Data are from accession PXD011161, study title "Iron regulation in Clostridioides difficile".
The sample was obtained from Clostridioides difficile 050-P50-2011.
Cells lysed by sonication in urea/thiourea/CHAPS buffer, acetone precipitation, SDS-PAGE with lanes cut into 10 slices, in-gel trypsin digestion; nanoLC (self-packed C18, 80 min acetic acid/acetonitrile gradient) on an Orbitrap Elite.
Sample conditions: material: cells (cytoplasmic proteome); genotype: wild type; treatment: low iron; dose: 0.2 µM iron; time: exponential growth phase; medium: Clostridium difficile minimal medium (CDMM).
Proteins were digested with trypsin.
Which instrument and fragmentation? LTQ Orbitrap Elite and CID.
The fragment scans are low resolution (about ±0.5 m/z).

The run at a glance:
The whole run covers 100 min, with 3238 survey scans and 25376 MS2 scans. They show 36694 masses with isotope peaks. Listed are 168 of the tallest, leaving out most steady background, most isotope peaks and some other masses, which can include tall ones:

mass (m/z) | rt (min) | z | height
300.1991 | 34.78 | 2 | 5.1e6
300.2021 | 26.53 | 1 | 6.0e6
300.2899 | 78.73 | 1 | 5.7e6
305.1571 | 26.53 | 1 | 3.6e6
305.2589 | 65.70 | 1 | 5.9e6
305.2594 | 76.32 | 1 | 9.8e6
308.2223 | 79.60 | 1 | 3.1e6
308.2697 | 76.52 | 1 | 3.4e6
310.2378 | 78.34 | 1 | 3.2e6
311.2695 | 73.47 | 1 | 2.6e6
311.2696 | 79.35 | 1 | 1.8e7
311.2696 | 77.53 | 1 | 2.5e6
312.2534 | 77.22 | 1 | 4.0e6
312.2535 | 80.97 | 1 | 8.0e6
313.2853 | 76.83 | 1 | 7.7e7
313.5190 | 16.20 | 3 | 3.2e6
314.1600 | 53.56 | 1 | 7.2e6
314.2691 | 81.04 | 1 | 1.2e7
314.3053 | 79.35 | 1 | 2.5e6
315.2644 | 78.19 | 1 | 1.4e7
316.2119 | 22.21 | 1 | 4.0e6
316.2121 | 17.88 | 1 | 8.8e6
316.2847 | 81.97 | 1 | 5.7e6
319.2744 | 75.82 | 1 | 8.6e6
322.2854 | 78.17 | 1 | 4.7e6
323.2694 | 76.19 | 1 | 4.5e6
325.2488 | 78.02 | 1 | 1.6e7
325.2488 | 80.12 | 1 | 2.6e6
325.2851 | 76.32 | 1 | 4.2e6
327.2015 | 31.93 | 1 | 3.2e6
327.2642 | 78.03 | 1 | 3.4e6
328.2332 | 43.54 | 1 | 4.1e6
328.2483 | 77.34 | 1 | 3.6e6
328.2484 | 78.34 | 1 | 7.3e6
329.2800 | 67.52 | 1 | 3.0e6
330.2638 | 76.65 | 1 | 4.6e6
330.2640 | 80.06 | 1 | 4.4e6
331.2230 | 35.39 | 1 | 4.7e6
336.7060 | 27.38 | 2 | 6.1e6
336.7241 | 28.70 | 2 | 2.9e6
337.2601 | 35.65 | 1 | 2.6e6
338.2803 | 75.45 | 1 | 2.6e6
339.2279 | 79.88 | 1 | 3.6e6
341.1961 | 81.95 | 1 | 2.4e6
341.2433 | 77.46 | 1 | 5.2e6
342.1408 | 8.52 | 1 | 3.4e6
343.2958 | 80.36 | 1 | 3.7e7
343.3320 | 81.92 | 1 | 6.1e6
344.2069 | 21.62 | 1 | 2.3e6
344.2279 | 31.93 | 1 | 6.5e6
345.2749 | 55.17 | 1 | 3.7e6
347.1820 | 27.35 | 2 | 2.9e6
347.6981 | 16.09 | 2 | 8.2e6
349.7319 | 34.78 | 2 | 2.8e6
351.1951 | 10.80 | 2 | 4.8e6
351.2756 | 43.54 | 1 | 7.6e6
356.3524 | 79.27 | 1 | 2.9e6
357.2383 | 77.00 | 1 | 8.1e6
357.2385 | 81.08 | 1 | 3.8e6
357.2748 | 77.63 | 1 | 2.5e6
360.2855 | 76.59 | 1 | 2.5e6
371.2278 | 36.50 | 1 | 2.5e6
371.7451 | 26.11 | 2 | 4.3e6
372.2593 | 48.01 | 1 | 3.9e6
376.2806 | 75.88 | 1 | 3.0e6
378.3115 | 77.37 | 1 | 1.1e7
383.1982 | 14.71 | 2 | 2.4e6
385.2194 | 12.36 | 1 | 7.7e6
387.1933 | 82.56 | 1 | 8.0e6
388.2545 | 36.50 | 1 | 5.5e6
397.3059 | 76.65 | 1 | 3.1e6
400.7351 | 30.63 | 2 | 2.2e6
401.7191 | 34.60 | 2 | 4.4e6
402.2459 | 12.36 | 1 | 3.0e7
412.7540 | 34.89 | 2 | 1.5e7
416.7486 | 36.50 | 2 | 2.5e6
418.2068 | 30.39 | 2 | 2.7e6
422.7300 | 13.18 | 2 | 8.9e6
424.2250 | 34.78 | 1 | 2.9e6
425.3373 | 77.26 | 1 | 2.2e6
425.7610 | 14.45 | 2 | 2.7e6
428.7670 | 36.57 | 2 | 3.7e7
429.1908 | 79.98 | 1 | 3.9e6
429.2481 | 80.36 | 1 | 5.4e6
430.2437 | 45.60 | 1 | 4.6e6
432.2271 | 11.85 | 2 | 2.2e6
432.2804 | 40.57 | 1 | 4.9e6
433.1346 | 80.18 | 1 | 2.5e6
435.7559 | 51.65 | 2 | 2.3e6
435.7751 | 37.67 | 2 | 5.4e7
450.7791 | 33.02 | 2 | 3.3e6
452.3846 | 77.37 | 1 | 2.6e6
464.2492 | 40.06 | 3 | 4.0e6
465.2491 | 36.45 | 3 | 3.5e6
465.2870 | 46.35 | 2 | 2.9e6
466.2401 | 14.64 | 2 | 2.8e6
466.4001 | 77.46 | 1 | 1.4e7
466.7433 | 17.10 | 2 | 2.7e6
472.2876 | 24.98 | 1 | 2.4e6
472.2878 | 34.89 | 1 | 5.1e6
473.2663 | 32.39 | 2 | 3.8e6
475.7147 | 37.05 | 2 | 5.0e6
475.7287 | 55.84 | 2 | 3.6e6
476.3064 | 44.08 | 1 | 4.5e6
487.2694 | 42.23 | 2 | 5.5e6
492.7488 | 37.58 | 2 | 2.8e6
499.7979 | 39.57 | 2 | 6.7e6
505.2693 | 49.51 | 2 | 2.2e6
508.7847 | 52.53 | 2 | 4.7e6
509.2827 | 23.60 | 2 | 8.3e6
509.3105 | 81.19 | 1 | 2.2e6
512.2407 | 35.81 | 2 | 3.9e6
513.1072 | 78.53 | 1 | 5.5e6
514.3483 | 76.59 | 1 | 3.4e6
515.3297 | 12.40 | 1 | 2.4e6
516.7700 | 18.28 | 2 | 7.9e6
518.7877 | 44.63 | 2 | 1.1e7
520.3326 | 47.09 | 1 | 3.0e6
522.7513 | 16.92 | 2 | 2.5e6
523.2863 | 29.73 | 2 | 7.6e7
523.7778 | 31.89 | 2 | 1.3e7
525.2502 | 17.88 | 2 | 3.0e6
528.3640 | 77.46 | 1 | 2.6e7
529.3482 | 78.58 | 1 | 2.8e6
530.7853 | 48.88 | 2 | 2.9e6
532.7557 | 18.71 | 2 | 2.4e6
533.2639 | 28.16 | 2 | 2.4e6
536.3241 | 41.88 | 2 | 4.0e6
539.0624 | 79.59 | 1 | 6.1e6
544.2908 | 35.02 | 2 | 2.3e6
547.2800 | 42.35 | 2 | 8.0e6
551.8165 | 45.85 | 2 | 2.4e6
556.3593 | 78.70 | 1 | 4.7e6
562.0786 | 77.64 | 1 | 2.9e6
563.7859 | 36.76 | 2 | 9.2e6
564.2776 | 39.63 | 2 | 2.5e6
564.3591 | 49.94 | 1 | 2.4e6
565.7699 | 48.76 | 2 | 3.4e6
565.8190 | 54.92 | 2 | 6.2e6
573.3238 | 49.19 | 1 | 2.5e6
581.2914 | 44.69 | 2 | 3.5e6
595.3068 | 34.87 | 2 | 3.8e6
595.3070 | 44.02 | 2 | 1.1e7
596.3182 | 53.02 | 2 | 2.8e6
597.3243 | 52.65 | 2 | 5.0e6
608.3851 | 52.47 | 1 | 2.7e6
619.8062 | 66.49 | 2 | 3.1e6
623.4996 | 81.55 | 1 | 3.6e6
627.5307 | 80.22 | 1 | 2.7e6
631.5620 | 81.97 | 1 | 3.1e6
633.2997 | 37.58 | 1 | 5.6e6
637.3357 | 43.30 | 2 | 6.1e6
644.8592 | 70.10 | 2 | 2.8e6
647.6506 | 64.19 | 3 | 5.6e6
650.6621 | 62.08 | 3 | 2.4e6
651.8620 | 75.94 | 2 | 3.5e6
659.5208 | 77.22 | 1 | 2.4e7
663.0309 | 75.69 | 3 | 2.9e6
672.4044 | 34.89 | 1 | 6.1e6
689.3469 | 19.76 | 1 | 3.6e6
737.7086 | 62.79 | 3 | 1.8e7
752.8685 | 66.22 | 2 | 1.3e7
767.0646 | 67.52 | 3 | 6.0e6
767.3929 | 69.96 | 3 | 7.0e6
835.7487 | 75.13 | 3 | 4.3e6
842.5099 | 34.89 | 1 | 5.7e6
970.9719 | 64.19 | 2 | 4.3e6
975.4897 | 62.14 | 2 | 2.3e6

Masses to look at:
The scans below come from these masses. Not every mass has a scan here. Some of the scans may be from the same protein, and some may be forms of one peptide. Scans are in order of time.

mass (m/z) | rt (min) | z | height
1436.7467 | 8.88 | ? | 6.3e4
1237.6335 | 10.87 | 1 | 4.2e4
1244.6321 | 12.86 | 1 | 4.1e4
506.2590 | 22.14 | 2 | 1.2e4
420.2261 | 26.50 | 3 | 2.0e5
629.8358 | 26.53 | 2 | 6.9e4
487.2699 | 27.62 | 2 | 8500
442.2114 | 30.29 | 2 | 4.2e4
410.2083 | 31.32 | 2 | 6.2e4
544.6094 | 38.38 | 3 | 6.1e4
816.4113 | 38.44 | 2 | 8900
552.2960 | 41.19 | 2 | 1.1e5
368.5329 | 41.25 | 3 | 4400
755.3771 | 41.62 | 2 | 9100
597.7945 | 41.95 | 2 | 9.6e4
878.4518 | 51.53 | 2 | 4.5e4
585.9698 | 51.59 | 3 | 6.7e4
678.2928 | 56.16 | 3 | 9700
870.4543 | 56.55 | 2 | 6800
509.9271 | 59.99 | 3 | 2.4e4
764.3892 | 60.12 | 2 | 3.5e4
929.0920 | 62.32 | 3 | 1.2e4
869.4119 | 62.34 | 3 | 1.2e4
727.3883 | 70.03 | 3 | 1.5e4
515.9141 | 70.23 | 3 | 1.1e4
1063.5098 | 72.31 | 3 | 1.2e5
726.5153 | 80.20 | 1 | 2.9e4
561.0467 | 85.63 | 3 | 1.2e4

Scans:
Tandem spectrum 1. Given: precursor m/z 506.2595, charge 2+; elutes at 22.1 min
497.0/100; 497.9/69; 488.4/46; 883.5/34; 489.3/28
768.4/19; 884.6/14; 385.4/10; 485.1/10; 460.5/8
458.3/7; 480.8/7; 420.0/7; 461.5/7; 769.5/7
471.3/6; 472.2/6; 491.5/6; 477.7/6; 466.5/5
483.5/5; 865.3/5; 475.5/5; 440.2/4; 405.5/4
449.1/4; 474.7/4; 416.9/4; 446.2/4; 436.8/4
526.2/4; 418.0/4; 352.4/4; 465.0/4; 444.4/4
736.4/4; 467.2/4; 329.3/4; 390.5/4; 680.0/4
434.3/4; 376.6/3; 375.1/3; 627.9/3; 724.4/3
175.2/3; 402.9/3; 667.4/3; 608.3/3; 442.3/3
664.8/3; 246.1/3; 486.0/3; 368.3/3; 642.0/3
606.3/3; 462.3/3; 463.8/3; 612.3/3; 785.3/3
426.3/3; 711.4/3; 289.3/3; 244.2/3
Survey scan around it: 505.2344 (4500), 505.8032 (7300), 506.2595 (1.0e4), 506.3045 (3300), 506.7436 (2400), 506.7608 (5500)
Candidate: KDTEYSIR 95%
Fragment matches:
497.0  prec-H2O++
883.5  y7
768.4  y6
884.6  y7 13C
769.5  y6 13C
375.1  y3
724.4  b6
175.2  y1
667.4  y5
244.2  b2

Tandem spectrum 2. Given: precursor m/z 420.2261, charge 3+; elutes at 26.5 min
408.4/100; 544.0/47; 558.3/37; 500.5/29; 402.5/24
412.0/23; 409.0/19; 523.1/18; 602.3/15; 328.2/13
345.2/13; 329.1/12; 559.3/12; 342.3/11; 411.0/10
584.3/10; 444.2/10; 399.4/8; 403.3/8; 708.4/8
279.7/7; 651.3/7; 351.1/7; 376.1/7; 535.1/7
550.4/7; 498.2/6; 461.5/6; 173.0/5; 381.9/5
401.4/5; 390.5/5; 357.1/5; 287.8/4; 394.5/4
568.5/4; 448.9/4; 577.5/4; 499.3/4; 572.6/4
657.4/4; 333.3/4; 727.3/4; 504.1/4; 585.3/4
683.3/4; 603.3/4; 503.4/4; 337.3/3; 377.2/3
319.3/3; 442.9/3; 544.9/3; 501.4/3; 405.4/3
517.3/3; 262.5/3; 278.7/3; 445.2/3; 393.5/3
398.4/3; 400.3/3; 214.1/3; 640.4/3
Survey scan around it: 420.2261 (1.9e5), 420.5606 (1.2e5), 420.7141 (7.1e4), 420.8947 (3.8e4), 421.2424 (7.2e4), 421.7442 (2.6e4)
Candidate: DGSDKVVNVTPK 99%
Fragment matches:
408.4  b8++
544.0  y10++
558.3  y5
500.5  y9++
602.3  b6
345.2  y3
559.3  y5 13C
342.3  b7-H2O++
584.3  b6-H2O
444.2  y4
173.0  b2
657.4  y6
585.3  b6-H2O 13C
603.3  b6 13C
445.2  y4 13C

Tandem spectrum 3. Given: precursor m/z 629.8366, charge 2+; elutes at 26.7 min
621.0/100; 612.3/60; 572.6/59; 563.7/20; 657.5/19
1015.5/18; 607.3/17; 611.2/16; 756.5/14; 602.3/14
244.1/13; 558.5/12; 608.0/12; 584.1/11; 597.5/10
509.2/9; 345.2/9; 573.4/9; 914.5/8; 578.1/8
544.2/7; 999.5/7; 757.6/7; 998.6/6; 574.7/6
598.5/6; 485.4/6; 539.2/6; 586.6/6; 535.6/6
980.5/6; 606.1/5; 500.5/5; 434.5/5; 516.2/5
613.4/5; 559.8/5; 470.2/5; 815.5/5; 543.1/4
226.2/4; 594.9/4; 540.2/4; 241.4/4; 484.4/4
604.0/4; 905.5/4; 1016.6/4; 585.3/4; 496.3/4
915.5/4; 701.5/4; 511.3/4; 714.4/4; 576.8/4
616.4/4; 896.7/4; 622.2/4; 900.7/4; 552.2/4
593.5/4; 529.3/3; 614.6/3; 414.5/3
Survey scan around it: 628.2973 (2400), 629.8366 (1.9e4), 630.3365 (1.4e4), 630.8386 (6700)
Same neutral mass as scan 2, in a different charge state and at about the same time. The peaks in common include scan 2's b6, y3, y5 and y6.
Candidate: DGSDKVVNVTPK 99%
Fragment matches:
621.0  prec-H2O++
572.6  y11++
657.5  y6
1015.5  b10
756.5  y7
602.3  b6
244.1  y2
558.5  y5
345.2  y3
914.5  b9
999.5  y9
757.6  y7 13C
998.6  b10-NH3
815.5  b8
226.2  y2-H2O
1016.6  b10 13C
915.5  b9 13C
701.5  b7

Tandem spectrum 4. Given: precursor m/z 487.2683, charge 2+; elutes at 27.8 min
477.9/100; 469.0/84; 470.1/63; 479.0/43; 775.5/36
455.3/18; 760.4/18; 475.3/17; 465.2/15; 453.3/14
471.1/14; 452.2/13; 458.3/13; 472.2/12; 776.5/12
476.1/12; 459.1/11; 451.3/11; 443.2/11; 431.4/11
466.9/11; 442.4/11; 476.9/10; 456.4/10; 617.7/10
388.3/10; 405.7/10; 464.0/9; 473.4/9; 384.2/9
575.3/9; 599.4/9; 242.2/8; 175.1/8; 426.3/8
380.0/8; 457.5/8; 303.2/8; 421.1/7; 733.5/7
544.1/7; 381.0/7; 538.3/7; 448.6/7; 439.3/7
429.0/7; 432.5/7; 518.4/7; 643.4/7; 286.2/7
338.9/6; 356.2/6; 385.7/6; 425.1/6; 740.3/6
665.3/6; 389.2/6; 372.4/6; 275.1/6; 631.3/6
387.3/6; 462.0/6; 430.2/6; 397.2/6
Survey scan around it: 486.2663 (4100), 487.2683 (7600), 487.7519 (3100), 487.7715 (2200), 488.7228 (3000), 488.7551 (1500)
Candidate: none found

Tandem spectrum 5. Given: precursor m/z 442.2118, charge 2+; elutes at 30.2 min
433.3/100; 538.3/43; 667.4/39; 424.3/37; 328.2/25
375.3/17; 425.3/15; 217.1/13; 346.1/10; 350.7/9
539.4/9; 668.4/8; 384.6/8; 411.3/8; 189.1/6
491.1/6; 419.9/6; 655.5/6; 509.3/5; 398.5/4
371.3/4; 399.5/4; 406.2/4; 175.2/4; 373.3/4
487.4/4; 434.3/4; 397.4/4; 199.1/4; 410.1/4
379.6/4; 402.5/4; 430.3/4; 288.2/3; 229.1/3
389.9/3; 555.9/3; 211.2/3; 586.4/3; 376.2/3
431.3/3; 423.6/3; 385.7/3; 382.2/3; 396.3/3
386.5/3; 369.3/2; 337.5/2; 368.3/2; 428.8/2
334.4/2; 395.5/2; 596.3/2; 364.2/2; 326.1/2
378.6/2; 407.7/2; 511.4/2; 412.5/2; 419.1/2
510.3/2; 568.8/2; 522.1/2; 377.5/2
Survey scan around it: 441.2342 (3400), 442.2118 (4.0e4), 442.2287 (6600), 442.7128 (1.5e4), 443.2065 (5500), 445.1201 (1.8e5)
Relative to scan 1, the neutral mass is about 128.10 Da lighter. Recurring here: that scan's y1, y3 and y5. Moved by the same mass: that scan's b6 to 596.3 (b5 here).
Candidate: DTEYSIR 95%
Fragment matches:
433.3  prec-H2O++
538.3  y4
667.4  y5
328.2  b3-H2O
375.3  y3
217.1  b2
346.1  b3
539.4  y4 13C
668.4  y5 13C
189.1  a2
509.3  b4
175.2  y1
199.1  b2-H2O
288.2  y2
376.2  y3 13C
596.3  b5
510.3  b4 13C

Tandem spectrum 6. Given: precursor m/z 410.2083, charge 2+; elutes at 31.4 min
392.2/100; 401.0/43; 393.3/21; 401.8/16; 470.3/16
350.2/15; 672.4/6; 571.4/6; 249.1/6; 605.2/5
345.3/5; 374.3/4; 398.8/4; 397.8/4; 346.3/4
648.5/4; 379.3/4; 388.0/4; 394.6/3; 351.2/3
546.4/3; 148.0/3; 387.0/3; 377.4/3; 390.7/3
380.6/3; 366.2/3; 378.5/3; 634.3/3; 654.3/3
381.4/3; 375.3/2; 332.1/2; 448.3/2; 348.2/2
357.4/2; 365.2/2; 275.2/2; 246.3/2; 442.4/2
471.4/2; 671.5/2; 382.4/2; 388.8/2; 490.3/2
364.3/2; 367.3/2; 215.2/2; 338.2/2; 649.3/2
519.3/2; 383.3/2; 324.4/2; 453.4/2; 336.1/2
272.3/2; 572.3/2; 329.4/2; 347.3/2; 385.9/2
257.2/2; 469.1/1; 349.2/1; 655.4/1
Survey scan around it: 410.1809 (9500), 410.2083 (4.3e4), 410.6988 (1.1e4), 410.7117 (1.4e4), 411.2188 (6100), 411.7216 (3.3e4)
Candidate: LNEITTE 25%; else another sequence or form 75%
Fragment matches:
401.0  prec-H2O++
470.3  b4
350.2  y3
672.4  b6
571.4  b5
249.1  y2
351.2  y3 13C
148.0  y1
654.3  b6-H2O
332.1  y3-H2O
471.4  b4 13C
572.3  b5 13C

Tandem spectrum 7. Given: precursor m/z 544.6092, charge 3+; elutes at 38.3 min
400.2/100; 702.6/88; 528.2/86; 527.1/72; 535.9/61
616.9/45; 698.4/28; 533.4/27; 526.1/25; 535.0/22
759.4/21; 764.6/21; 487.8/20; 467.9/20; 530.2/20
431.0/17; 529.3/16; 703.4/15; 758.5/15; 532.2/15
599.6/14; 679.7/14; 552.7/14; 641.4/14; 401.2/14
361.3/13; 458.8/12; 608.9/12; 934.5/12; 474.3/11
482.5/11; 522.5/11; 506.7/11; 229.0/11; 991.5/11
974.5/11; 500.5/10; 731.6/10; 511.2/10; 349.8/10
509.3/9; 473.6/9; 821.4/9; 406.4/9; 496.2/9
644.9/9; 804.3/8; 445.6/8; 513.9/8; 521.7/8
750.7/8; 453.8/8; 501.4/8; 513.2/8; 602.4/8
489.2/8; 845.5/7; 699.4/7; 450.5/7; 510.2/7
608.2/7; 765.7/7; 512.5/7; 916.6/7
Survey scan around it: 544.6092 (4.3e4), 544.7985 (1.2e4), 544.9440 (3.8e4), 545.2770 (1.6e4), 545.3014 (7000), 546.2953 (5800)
Candidate: NNN[+0.9840]GKYEIGIQPQR 98%
Fragment matches:
400.2  y3
702.6  y12++
528.2  y4
698.4  y6
759.4  y13++
467.9  b8++
529.3  y4 13C
552.7  b10++ or y9++
641.4  y5
458.8  b8-H2O++
934.5  b8
229.0  b2
991.5  b9
511.2  b5-H2O or y4-NH3
349.8  y6++
821.4  b7
406.4  y7++
496.2  b9++
644.9  y11++
699.4  y6 13C

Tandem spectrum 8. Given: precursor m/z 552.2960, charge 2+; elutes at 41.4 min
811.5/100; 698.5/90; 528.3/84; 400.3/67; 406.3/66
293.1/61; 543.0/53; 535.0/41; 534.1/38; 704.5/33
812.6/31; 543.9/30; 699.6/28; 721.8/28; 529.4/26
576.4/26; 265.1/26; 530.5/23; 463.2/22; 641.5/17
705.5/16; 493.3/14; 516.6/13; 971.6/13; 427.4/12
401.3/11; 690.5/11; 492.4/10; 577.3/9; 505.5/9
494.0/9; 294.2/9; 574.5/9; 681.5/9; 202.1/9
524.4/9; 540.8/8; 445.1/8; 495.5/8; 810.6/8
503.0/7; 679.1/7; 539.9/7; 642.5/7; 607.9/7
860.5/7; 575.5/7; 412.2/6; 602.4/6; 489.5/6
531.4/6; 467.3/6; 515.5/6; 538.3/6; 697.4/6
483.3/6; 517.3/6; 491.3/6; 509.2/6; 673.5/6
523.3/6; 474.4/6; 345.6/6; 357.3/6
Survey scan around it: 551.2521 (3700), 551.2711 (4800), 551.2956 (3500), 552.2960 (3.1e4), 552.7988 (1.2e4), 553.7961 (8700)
Compared with scan 7, this peptide measures about 528.23 Da lighter. Recurring here: that scan's y3, y4, y5 and y6. Moved by the same mass: scan 7's b7 to 293.1 (b2 here), b9 to 463.2 (b4 here).
Candidate: YEIGIQPQR 99%
Fragment matches:
811.5  y7
698.5  y6
528.3  y4
400.3  y3
406.3  b3 or y7++
293.1  b2
543.0  prec-H2O++
704.5  b6
812.6  y7 13C
699.6  y6 13C
529.4  y4 13C
576.4  b5
265.1  a2
463.2  b4
641.5  y5
705.5  b6 13C
401.3  y3 13C
577.3  b5 13C
642.5  y5 13C

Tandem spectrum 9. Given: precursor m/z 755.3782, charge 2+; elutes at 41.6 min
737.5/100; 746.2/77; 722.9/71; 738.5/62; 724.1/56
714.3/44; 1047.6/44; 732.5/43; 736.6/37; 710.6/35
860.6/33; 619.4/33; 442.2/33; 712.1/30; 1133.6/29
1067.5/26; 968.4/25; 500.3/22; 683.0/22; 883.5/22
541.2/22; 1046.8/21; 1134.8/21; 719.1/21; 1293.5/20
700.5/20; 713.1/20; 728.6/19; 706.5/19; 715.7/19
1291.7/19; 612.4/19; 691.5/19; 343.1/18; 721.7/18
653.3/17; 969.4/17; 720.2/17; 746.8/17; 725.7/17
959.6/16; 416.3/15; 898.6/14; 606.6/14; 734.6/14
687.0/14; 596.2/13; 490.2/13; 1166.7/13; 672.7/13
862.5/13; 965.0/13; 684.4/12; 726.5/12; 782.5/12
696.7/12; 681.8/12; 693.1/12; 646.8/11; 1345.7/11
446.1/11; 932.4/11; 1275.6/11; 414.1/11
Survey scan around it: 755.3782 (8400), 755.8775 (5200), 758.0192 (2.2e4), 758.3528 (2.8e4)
Candidate: M[+15.9949]AGTSSVQIETLEK 99%
Fragment matches:
746.2  prec-H2O++
732.5  y6
860.6  y7
619.4  y5
1133.6  y10
1046.8  y9
1134.8  y10 13C
1291.7  y12
959.6  y8
490.2  y4
1345.7  b13-H2O or y13-NH3

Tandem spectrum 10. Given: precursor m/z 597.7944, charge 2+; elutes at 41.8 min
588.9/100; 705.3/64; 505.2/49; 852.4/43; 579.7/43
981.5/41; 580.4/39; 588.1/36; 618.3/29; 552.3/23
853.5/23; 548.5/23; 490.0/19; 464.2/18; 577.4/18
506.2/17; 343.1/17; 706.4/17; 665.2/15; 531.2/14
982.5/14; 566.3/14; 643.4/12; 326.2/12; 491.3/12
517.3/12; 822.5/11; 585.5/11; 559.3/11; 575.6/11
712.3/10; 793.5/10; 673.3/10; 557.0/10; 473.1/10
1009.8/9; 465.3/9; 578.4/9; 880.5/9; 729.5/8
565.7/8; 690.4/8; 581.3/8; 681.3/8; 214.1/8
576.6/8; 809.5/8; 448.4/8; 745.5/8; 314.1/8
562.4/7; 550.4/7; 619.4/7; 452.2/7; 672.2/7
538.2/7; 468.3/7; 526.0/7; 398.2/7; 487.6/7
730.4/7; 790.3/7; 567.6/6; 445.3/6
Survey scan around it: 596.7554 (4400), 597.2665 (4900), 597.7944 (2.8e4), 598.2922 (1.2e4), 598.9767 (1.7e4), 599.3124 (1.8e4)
Candidate: VNEFSIGM[+15.9949]GPK 99%
Fragment matches:
588.9  prec-H2O++
705.3  y7
505.2  y5
852.4  y8
981.5  y9
618.3  y6
853.5  y8 13C
548.5  y10++
577.4  b5
506.2  y5 13C
343.1  b3
706.4  y7 13C
982.5  y9 13C
326.2  b3-NH3
491.3  y9++
559.3  b5-H2O
673.3  b6-NH3
473.1  b4-NH3
578.4  b5 13C
690.4  b6
214.1  b2
619.4  y6 13C
672.2  b6-H2O

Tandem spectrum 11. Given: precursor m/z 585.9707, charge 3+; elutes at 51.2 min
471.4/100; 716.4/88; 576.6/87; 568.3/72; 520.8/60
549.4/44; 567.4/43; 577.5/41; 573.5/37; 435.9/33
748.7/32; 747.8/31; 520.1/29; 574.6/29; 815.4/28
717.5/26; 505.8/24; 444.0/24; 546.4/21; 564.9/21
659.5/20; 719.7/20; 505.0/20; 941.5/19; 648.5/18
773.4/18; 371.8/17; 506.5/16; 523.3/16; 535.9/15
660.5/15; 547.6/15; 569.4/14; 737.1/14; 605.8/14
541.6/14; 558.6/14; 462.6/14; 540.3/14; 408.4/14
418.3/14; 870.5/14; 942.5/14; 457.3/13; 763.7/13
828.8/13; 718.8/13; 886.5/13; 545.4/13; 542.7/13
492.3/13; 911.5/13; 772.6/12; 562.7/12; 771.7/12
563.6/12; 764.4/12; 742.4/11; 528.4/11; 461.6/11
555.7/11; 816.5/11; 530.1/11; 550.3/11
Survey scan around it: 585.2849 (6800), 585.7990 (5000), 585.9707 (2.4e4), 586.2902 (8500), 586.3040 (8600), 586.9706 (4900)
Candidate: IM[+15.9949]PDTPAQAVGLQVGDK 99%
Fragment matches:
471.4  b9++
716.4  y7
520.8  b10++
549.4  b11++
435.9  b8++
748.7  y15++
747.8  b15++
815.4  y8
717.5  y7 13C
444.0  y9++
546.4  y5
659.5  y6
941.5  b9
408.4  y8++
418.3  y4
870.5  b8
942.5  b9 13C
886.5  y9
742.4  b7
816.5  y8 13C

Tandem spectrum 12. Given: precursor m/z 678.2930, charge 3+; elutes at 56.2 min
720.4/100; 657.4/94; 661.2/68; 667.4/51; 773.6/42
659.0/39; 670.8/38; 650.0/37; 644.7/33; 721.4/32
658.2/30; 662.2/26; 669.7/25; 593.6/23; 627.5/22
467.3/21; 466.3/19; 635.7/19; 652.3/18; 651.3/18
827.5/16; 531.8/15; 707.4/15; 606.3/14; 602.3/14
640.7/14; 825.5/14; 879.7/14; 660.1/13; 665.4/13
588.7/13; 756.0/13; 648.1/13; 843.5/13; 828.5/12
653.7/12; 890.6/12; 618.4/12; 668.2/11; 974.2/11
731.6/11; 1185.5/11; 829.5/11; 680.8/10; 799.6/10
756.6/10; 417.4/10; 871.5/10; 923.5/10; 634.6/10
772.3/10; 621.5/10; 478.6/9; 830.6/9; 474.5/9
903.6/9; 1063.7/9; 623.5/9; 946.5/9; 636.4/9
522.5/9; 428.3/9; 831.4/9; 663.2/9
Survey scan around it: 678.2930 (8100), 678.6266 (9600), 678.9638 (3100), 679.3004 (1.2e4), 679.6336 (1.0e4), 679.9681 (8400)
Candidate: no reliable match

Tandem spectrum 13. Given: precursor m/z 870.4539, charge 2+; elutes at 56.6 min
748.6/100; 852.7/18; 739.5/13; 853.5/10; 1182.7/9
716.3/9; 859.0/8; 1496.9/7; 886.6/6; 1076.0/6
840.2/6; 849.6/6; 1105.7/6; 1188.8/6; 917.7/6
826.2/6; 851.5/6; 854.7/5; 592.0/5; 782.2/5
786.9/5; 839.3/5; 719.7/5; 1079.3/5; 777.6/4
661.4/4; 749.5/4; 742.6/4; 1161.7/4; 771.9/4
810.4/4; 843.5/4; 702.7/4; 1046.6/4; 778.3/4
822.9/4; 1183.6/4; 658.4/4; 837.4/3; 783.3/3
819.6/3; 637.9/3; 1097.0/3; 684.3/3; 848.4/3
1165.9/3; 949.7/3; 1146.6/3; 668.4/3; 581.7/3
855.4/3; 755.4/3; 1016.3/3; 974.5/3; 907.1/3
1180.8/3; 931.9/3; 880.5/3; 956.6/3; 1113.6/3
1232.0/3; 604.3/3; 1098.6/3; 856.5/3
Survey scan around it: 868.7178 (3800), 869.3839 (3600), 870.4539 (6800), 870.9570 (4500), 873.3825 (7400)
Relative to scan 11, the neutral mass is about 16.00 Da lighter. The peaks in common include that scan's y7, y9 and y15++.
Candidate: IMPDTPAQAVGLQVGDK 80%; else another sequence or form 20%
Fragment matches:
748.6  y15++
739.5  y15-H2O++
1182.7  y12
716.3  y7
886.6  y9
1183.6  y12 13C
837.4  b8-NH3

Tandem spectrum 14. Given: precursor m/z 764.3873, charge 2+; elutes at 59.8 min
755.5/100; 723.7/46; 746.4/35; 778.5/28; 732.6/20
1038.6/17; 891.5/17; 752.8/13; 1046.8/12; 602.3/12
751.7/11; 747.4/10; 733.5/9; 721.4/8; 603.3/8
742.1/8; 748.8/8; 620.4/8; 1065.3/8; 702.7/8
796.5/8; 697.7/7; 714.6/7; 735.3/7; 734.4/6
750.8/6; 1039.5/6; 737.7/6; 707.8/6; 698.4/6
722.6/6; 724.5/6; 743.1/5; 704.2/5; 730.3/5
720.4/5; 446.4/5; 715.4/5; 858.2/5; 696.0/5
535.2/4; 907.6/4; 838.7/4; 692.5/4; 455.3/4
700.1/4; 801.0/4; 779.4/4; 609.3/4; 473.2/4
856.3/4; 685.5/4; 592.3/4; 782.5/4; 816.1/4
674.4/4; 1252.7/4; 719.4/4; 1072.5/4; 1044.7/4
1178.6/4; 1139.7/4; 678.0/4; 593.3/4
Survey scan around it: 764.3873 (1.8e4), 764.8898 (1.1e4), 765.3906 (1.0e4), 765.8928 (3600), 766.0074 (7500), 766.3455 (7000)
Candidate: QM[+15.9949]LTFLGQM[+15.9949]ITGR 99%
Fragment matches:
755.5  prec-H2O++
778.5  y7
732.6  b6-H2O
1038.6  y9
891.5  y8
733.5  b6-H2O 13C
721.4  y6
620.4  b5-NH3
1039.5  y9 13C
779.4  y7 13C
609.3  a5
473.2  b4-NH3
1252.7  y11
1178.6  b10-NH3
1139.7  y10

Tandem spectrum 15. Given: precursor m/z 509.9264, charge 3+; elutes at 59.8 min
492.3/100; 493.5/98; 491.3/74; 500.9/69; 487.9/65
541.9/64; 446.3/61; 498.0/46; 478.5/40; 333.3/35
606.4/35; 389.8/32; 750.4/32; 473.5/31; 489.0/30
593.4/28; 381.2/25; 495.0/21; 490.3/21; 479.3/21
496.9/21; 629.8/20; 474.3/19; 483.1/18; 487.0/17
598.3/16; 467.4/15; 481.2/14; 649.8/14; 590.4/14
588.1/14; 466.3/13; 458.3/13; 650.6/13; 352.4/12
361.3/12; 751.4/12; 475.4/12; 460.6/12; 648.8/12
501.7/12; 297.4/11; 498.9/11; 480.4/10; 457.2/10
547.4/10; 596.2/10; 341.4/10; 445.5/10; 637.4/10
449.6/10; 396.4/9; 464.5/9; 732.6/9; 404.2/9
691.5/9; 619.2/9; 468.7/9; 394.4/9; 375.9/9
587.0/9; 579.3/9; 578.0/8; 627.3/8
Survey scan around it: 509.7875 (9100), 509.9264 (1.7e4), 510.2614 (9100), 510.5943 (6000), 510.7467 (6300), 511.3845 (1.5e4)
Candidate: QM[+15.9949]LTFLGQM[+15.9949]ITGR 99%
Fragment matches:
541.9  b9++
446.3  y4
333.3  y3
389.8  y7++
750.4  b6
593.4  y5
490.3  b4
598.3  b10++
361.3  y6++ or a3
751.4  b6 13C
637.4  b5
404.2  b7++
375.9  b6++

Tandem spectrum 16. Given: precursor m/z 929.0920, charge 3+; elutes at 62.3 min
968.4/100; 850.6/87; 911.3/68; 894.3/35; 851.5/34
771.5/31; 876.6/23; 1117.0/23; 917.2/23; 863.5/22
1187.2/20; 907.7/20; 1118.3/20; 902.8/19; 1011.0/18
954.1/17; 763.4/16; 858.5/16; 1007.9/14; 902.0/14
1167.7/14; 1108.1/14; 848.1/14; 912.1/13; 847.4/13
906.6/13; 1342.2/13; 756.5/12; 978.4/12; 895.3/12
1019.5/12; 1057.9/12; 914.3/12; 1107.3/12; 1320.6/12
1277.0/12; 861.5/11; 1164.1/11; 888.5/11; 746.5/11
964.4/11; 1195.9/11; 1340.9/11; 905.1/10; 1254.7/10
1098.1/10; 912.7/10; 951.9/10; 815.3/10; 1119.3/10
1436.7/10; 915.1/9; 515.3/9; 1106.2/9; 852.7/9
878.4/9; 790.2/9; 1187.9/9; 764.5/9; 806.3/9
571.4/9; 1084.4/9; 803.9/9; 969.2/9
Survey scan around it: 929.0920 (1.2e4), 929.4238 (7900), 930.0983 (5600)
Candidate: ALPIGGYVSM[+15.9949]EGEDEEQISPNSFGN[+0.9840]K 40%; else ALPIGGYVSM[+15.9949]EGEDEEQISPN[+0.9840]SFGNK 20%; else ALPIGGYVSM[+15.9949]EGEDEEQ[+0.9840]ISPNSFGNK 15%; else another sequence or form 25%
Fragment matches under the best match:
968.4  b18++
911.3  b17++
771.5  b8
858.5  b9
1007.9  y18++
1167.7  y21++
847.4  b16++
1057.9  y19++
1320.6  b13
964.4  y9 or y17++
1195.9  y22++

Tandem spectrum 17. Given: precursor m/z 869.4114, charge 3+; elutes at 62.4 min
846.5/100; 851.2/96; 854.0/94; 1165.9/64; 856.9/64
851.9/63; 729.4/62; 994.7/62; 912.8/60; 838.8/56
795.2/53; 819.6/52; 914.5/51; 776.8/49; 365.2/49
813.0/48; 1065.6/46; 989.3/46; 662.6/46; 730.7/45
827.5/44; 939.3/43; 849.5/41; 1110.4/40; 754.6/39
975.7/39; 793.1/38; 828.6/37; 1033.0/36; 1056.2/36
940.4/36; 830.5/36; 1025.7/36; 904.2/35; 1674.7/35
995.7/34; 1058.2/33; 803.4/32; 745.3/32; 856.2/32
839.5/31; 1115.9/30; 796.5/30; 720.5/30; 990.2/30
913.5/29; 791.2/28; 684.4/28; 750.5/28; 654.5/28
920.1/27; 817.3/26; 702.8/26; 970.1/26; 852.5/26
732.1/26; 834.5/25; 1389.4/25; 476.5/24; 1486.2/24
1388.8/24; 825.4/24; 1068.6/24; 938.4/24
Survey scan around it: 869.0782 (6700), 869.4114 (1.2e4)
Candidate: no peptide assigned

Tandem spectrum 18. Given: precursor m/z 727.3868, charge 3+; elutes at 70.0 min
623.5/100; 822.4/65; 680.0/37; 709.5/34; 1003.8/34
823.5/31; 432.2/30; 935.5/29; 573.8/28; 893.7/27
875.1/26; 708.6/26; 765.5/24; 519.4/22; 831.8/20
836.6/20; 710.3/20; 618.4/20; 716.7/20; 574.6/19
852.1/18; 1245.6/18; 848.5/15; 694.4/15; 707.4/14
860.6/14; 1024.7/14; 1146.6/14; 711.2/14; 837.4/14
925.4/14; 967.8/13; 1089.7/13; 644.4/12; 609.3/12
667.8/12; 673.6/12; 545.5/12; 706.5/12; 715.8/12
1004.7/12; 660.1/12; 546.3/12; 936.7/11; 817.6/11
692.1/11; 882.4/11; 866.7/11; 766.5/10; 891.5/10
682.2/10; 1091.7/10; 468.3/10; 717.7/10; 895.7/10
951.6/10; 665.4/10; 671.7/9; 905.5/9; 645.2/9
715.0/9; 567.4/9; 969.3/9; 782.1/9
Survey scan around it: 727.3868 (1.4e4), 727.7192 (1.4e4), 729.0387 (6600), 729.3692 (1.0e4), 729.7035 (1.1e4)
Candidate: VPGGIGNAVAGPVGVIGM[+15.9949]VSDAAR 90%
Fragment matches:
623.5  b15++
822.4  y8
680.0  b16++
1003.8  b23++
823.5  y8 13C
432.2  y4
935.5  y9 or y20++
893.7  b11
875.1  b20++
708.6  y15++ or b17++
765.5  y7 or b9
519.4  y5
831.8  b19++
836.6  b10
618.4  y6
1245.6  b15
1146.6  b14
837.4  b10 13C
1089.7  b13
644.4  y13++
545.5  b13++
1091.7  y11
782.1  b18++

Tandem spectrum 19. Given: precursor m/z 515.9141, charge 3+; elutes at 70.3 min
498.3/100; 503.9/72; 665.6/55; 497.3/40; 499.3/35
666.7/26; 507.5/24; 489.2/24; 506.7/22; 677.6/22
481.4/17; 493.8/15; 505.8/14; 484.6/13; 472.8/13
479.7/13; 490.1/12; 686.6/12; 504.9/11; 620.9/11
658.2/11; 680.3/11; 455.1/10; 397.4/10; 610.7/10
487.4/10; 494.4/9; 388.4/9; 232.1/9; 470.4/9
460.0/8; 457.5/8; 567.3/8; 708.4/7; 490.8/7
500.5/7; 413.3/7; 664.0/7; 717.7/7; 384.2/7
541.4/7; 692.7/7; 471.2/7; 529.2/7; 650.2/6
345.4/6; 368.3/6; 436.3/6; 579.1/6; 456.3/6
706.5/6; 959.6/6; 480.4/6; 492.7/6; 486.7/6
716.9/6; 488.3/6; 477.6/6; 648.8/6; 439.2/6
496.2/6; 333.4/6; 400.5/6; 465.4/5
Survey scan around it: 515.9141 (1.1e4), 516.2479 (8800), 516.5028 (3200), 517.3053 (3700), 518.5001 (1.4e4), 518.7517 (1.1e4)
Candidate: FEFLESLDTMTGR 35%; else another sequence or form 65%
Fragment matches:
677.6  b12-H2O++
686.6  b12++
658.2  b11++
680.3  y6
397.4  y7++
388.4  y7-H2O++
232.1  y2
333.4  y3

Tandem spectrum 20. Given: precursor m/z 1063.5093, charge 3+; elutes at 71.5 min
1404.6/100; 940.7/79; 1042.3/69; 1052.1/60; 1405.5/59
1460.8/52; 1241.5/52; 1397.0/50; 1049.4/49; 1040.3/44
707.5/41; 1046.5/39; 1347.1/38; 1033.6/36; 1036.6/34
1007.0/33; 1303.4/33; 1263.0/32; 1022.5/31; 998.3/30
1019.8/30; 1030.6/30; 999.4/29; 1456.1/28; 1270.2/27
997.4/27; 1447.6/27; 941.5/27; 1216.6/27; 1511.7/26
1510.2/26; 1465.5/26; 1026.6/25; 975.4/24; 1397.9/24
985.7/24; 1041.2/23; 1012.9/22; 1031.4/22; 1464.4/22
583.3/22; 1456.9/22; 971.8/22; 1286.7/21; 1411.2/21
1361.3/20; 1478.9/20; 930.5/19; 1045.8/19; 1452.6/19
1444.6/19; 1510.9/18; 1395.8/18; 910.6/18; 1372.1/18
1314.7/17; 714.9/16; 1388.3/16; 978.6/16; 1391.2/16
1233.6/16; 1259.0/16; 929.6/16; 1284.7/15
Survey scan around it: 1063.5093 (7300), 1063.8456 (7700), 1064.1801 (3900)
Candidate: no confident match

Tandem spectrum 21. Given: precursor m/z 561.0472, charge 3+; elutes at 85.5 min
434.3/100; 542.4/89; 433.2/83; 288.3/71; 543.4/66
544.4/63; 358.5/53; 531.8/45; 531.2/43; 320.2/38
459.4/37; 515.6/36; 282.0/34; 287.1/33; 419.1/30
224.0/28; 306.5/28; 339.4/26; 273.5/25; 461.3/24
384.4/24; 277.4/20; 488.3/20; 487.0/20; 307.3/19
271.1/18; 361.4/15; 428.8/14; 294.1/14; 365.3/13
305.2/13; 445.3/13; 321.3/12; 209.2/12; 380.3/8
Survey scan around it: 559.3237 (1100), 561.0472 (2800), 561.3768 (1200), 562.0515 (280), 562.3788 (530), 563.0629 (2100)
Candidate: no confident match

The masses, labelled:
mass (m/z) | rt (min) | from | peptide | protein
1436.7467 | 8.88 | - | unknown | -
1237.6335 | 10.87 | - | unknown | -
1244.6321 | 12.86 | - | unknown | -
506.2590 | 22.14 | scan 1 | KDTEYSIR | Zinc metalloprotease (Q185R9)
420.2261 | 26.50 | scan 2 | DGSDKVVNVTPK | Zinc metalloprotease (Q185R9)
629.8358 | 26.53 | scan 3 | DGSDKVVNVTPK | Zinc metalloprotease (Q185R9)
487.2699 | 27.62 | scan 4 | unknown | -
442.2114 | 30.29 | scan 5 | DTEYSIR | Zinc metalloprotease (Q185R9)
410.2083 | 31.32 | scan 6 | LNEITTE (only a guess) | Multidrug export protein MepA (A0A9P3TUJ5), if the peptide is right
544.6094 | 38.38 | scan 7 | NNN[+0.9840]GKYEIGIQPQR | Zinc metalloprotease (Q185R9)
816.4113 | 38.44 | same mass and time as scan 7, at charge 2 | NNN[+0.9840]GKYEIGIQPQR | Zinc metalloprotease (Q185R9)
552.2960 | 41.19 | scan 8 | YEIGIQPQR | Zinc metalloprotease (Q185R9)
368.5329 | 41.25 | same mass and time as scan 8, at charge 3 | YEIGIQPQR | Zinc metalloprotease (Q185R9)
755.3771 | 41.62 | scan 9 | M[+15.9949]AGTSSVQIETLEK | yceH
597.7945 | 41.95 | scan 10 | VNEFSIGM[+15.9949]GPK | Zinc metalloprotease (Q185R9)
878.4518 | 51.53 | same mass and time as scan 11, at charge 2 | IM[+15.9949]PDTPAQAVGLQVGDK | Zinc metalloprotease (Q185R9)
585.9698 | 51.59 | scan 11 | IM[+15.9949]PDTPAQAVGLQVGDK | Zinc metalloprotease (Q185R9)
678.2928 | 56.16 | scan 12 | unknown | -
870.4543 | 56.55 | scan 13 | IMPDTPAQAVGLQVGDK (uncertain) | Zinc metalloprotease (Q185R9), if the peptide is right
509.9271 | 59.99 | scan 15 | QM[+15.9949]LTFLGQM[+15.9949]ITGR | Zinc metalloprotease (Q185R9)
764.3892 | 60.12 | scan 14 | QM[+15.9949]LTFLGQM[+15.9949]ITGR | Zinc metalloprotease (Q185R9)
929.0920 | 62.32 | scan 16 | ALPIGGYVSM[+15.9949]EGEDEEQISPNSFGN[+0.9840]K (only a guess) | Zinc metalloprotease (Q185R9), if the peptide is right
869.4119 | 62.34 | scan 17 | unknown | -
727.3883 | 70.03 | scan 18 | VPGGIGNAVAGPVGVIGM[+15.9949]VSDAAR | Zinc metalloprotease (Q185R9)
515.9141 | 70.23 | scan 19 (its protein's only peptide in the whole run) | FEFLESLDTMTGR (only a guess) | Stress protein (A0AB74QGT1), if the peptide is right (rests on one peptide)
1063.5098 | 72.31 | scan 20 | unknown | -
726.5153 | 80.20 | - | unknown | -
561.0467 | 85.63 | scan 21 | unknown | -

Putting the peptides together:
- Scans 1, 2, 3, 5, 7, 8, 10, 11, 14, 15 and 18: 9 peptides of Zinc metalloprotease (CD630_21290, Q185R9). These scans cover residues 32-42, 48-55, 122-138, 172-197 and 218-254 of its 334 residues. Scans 13 and 16 may belong here too.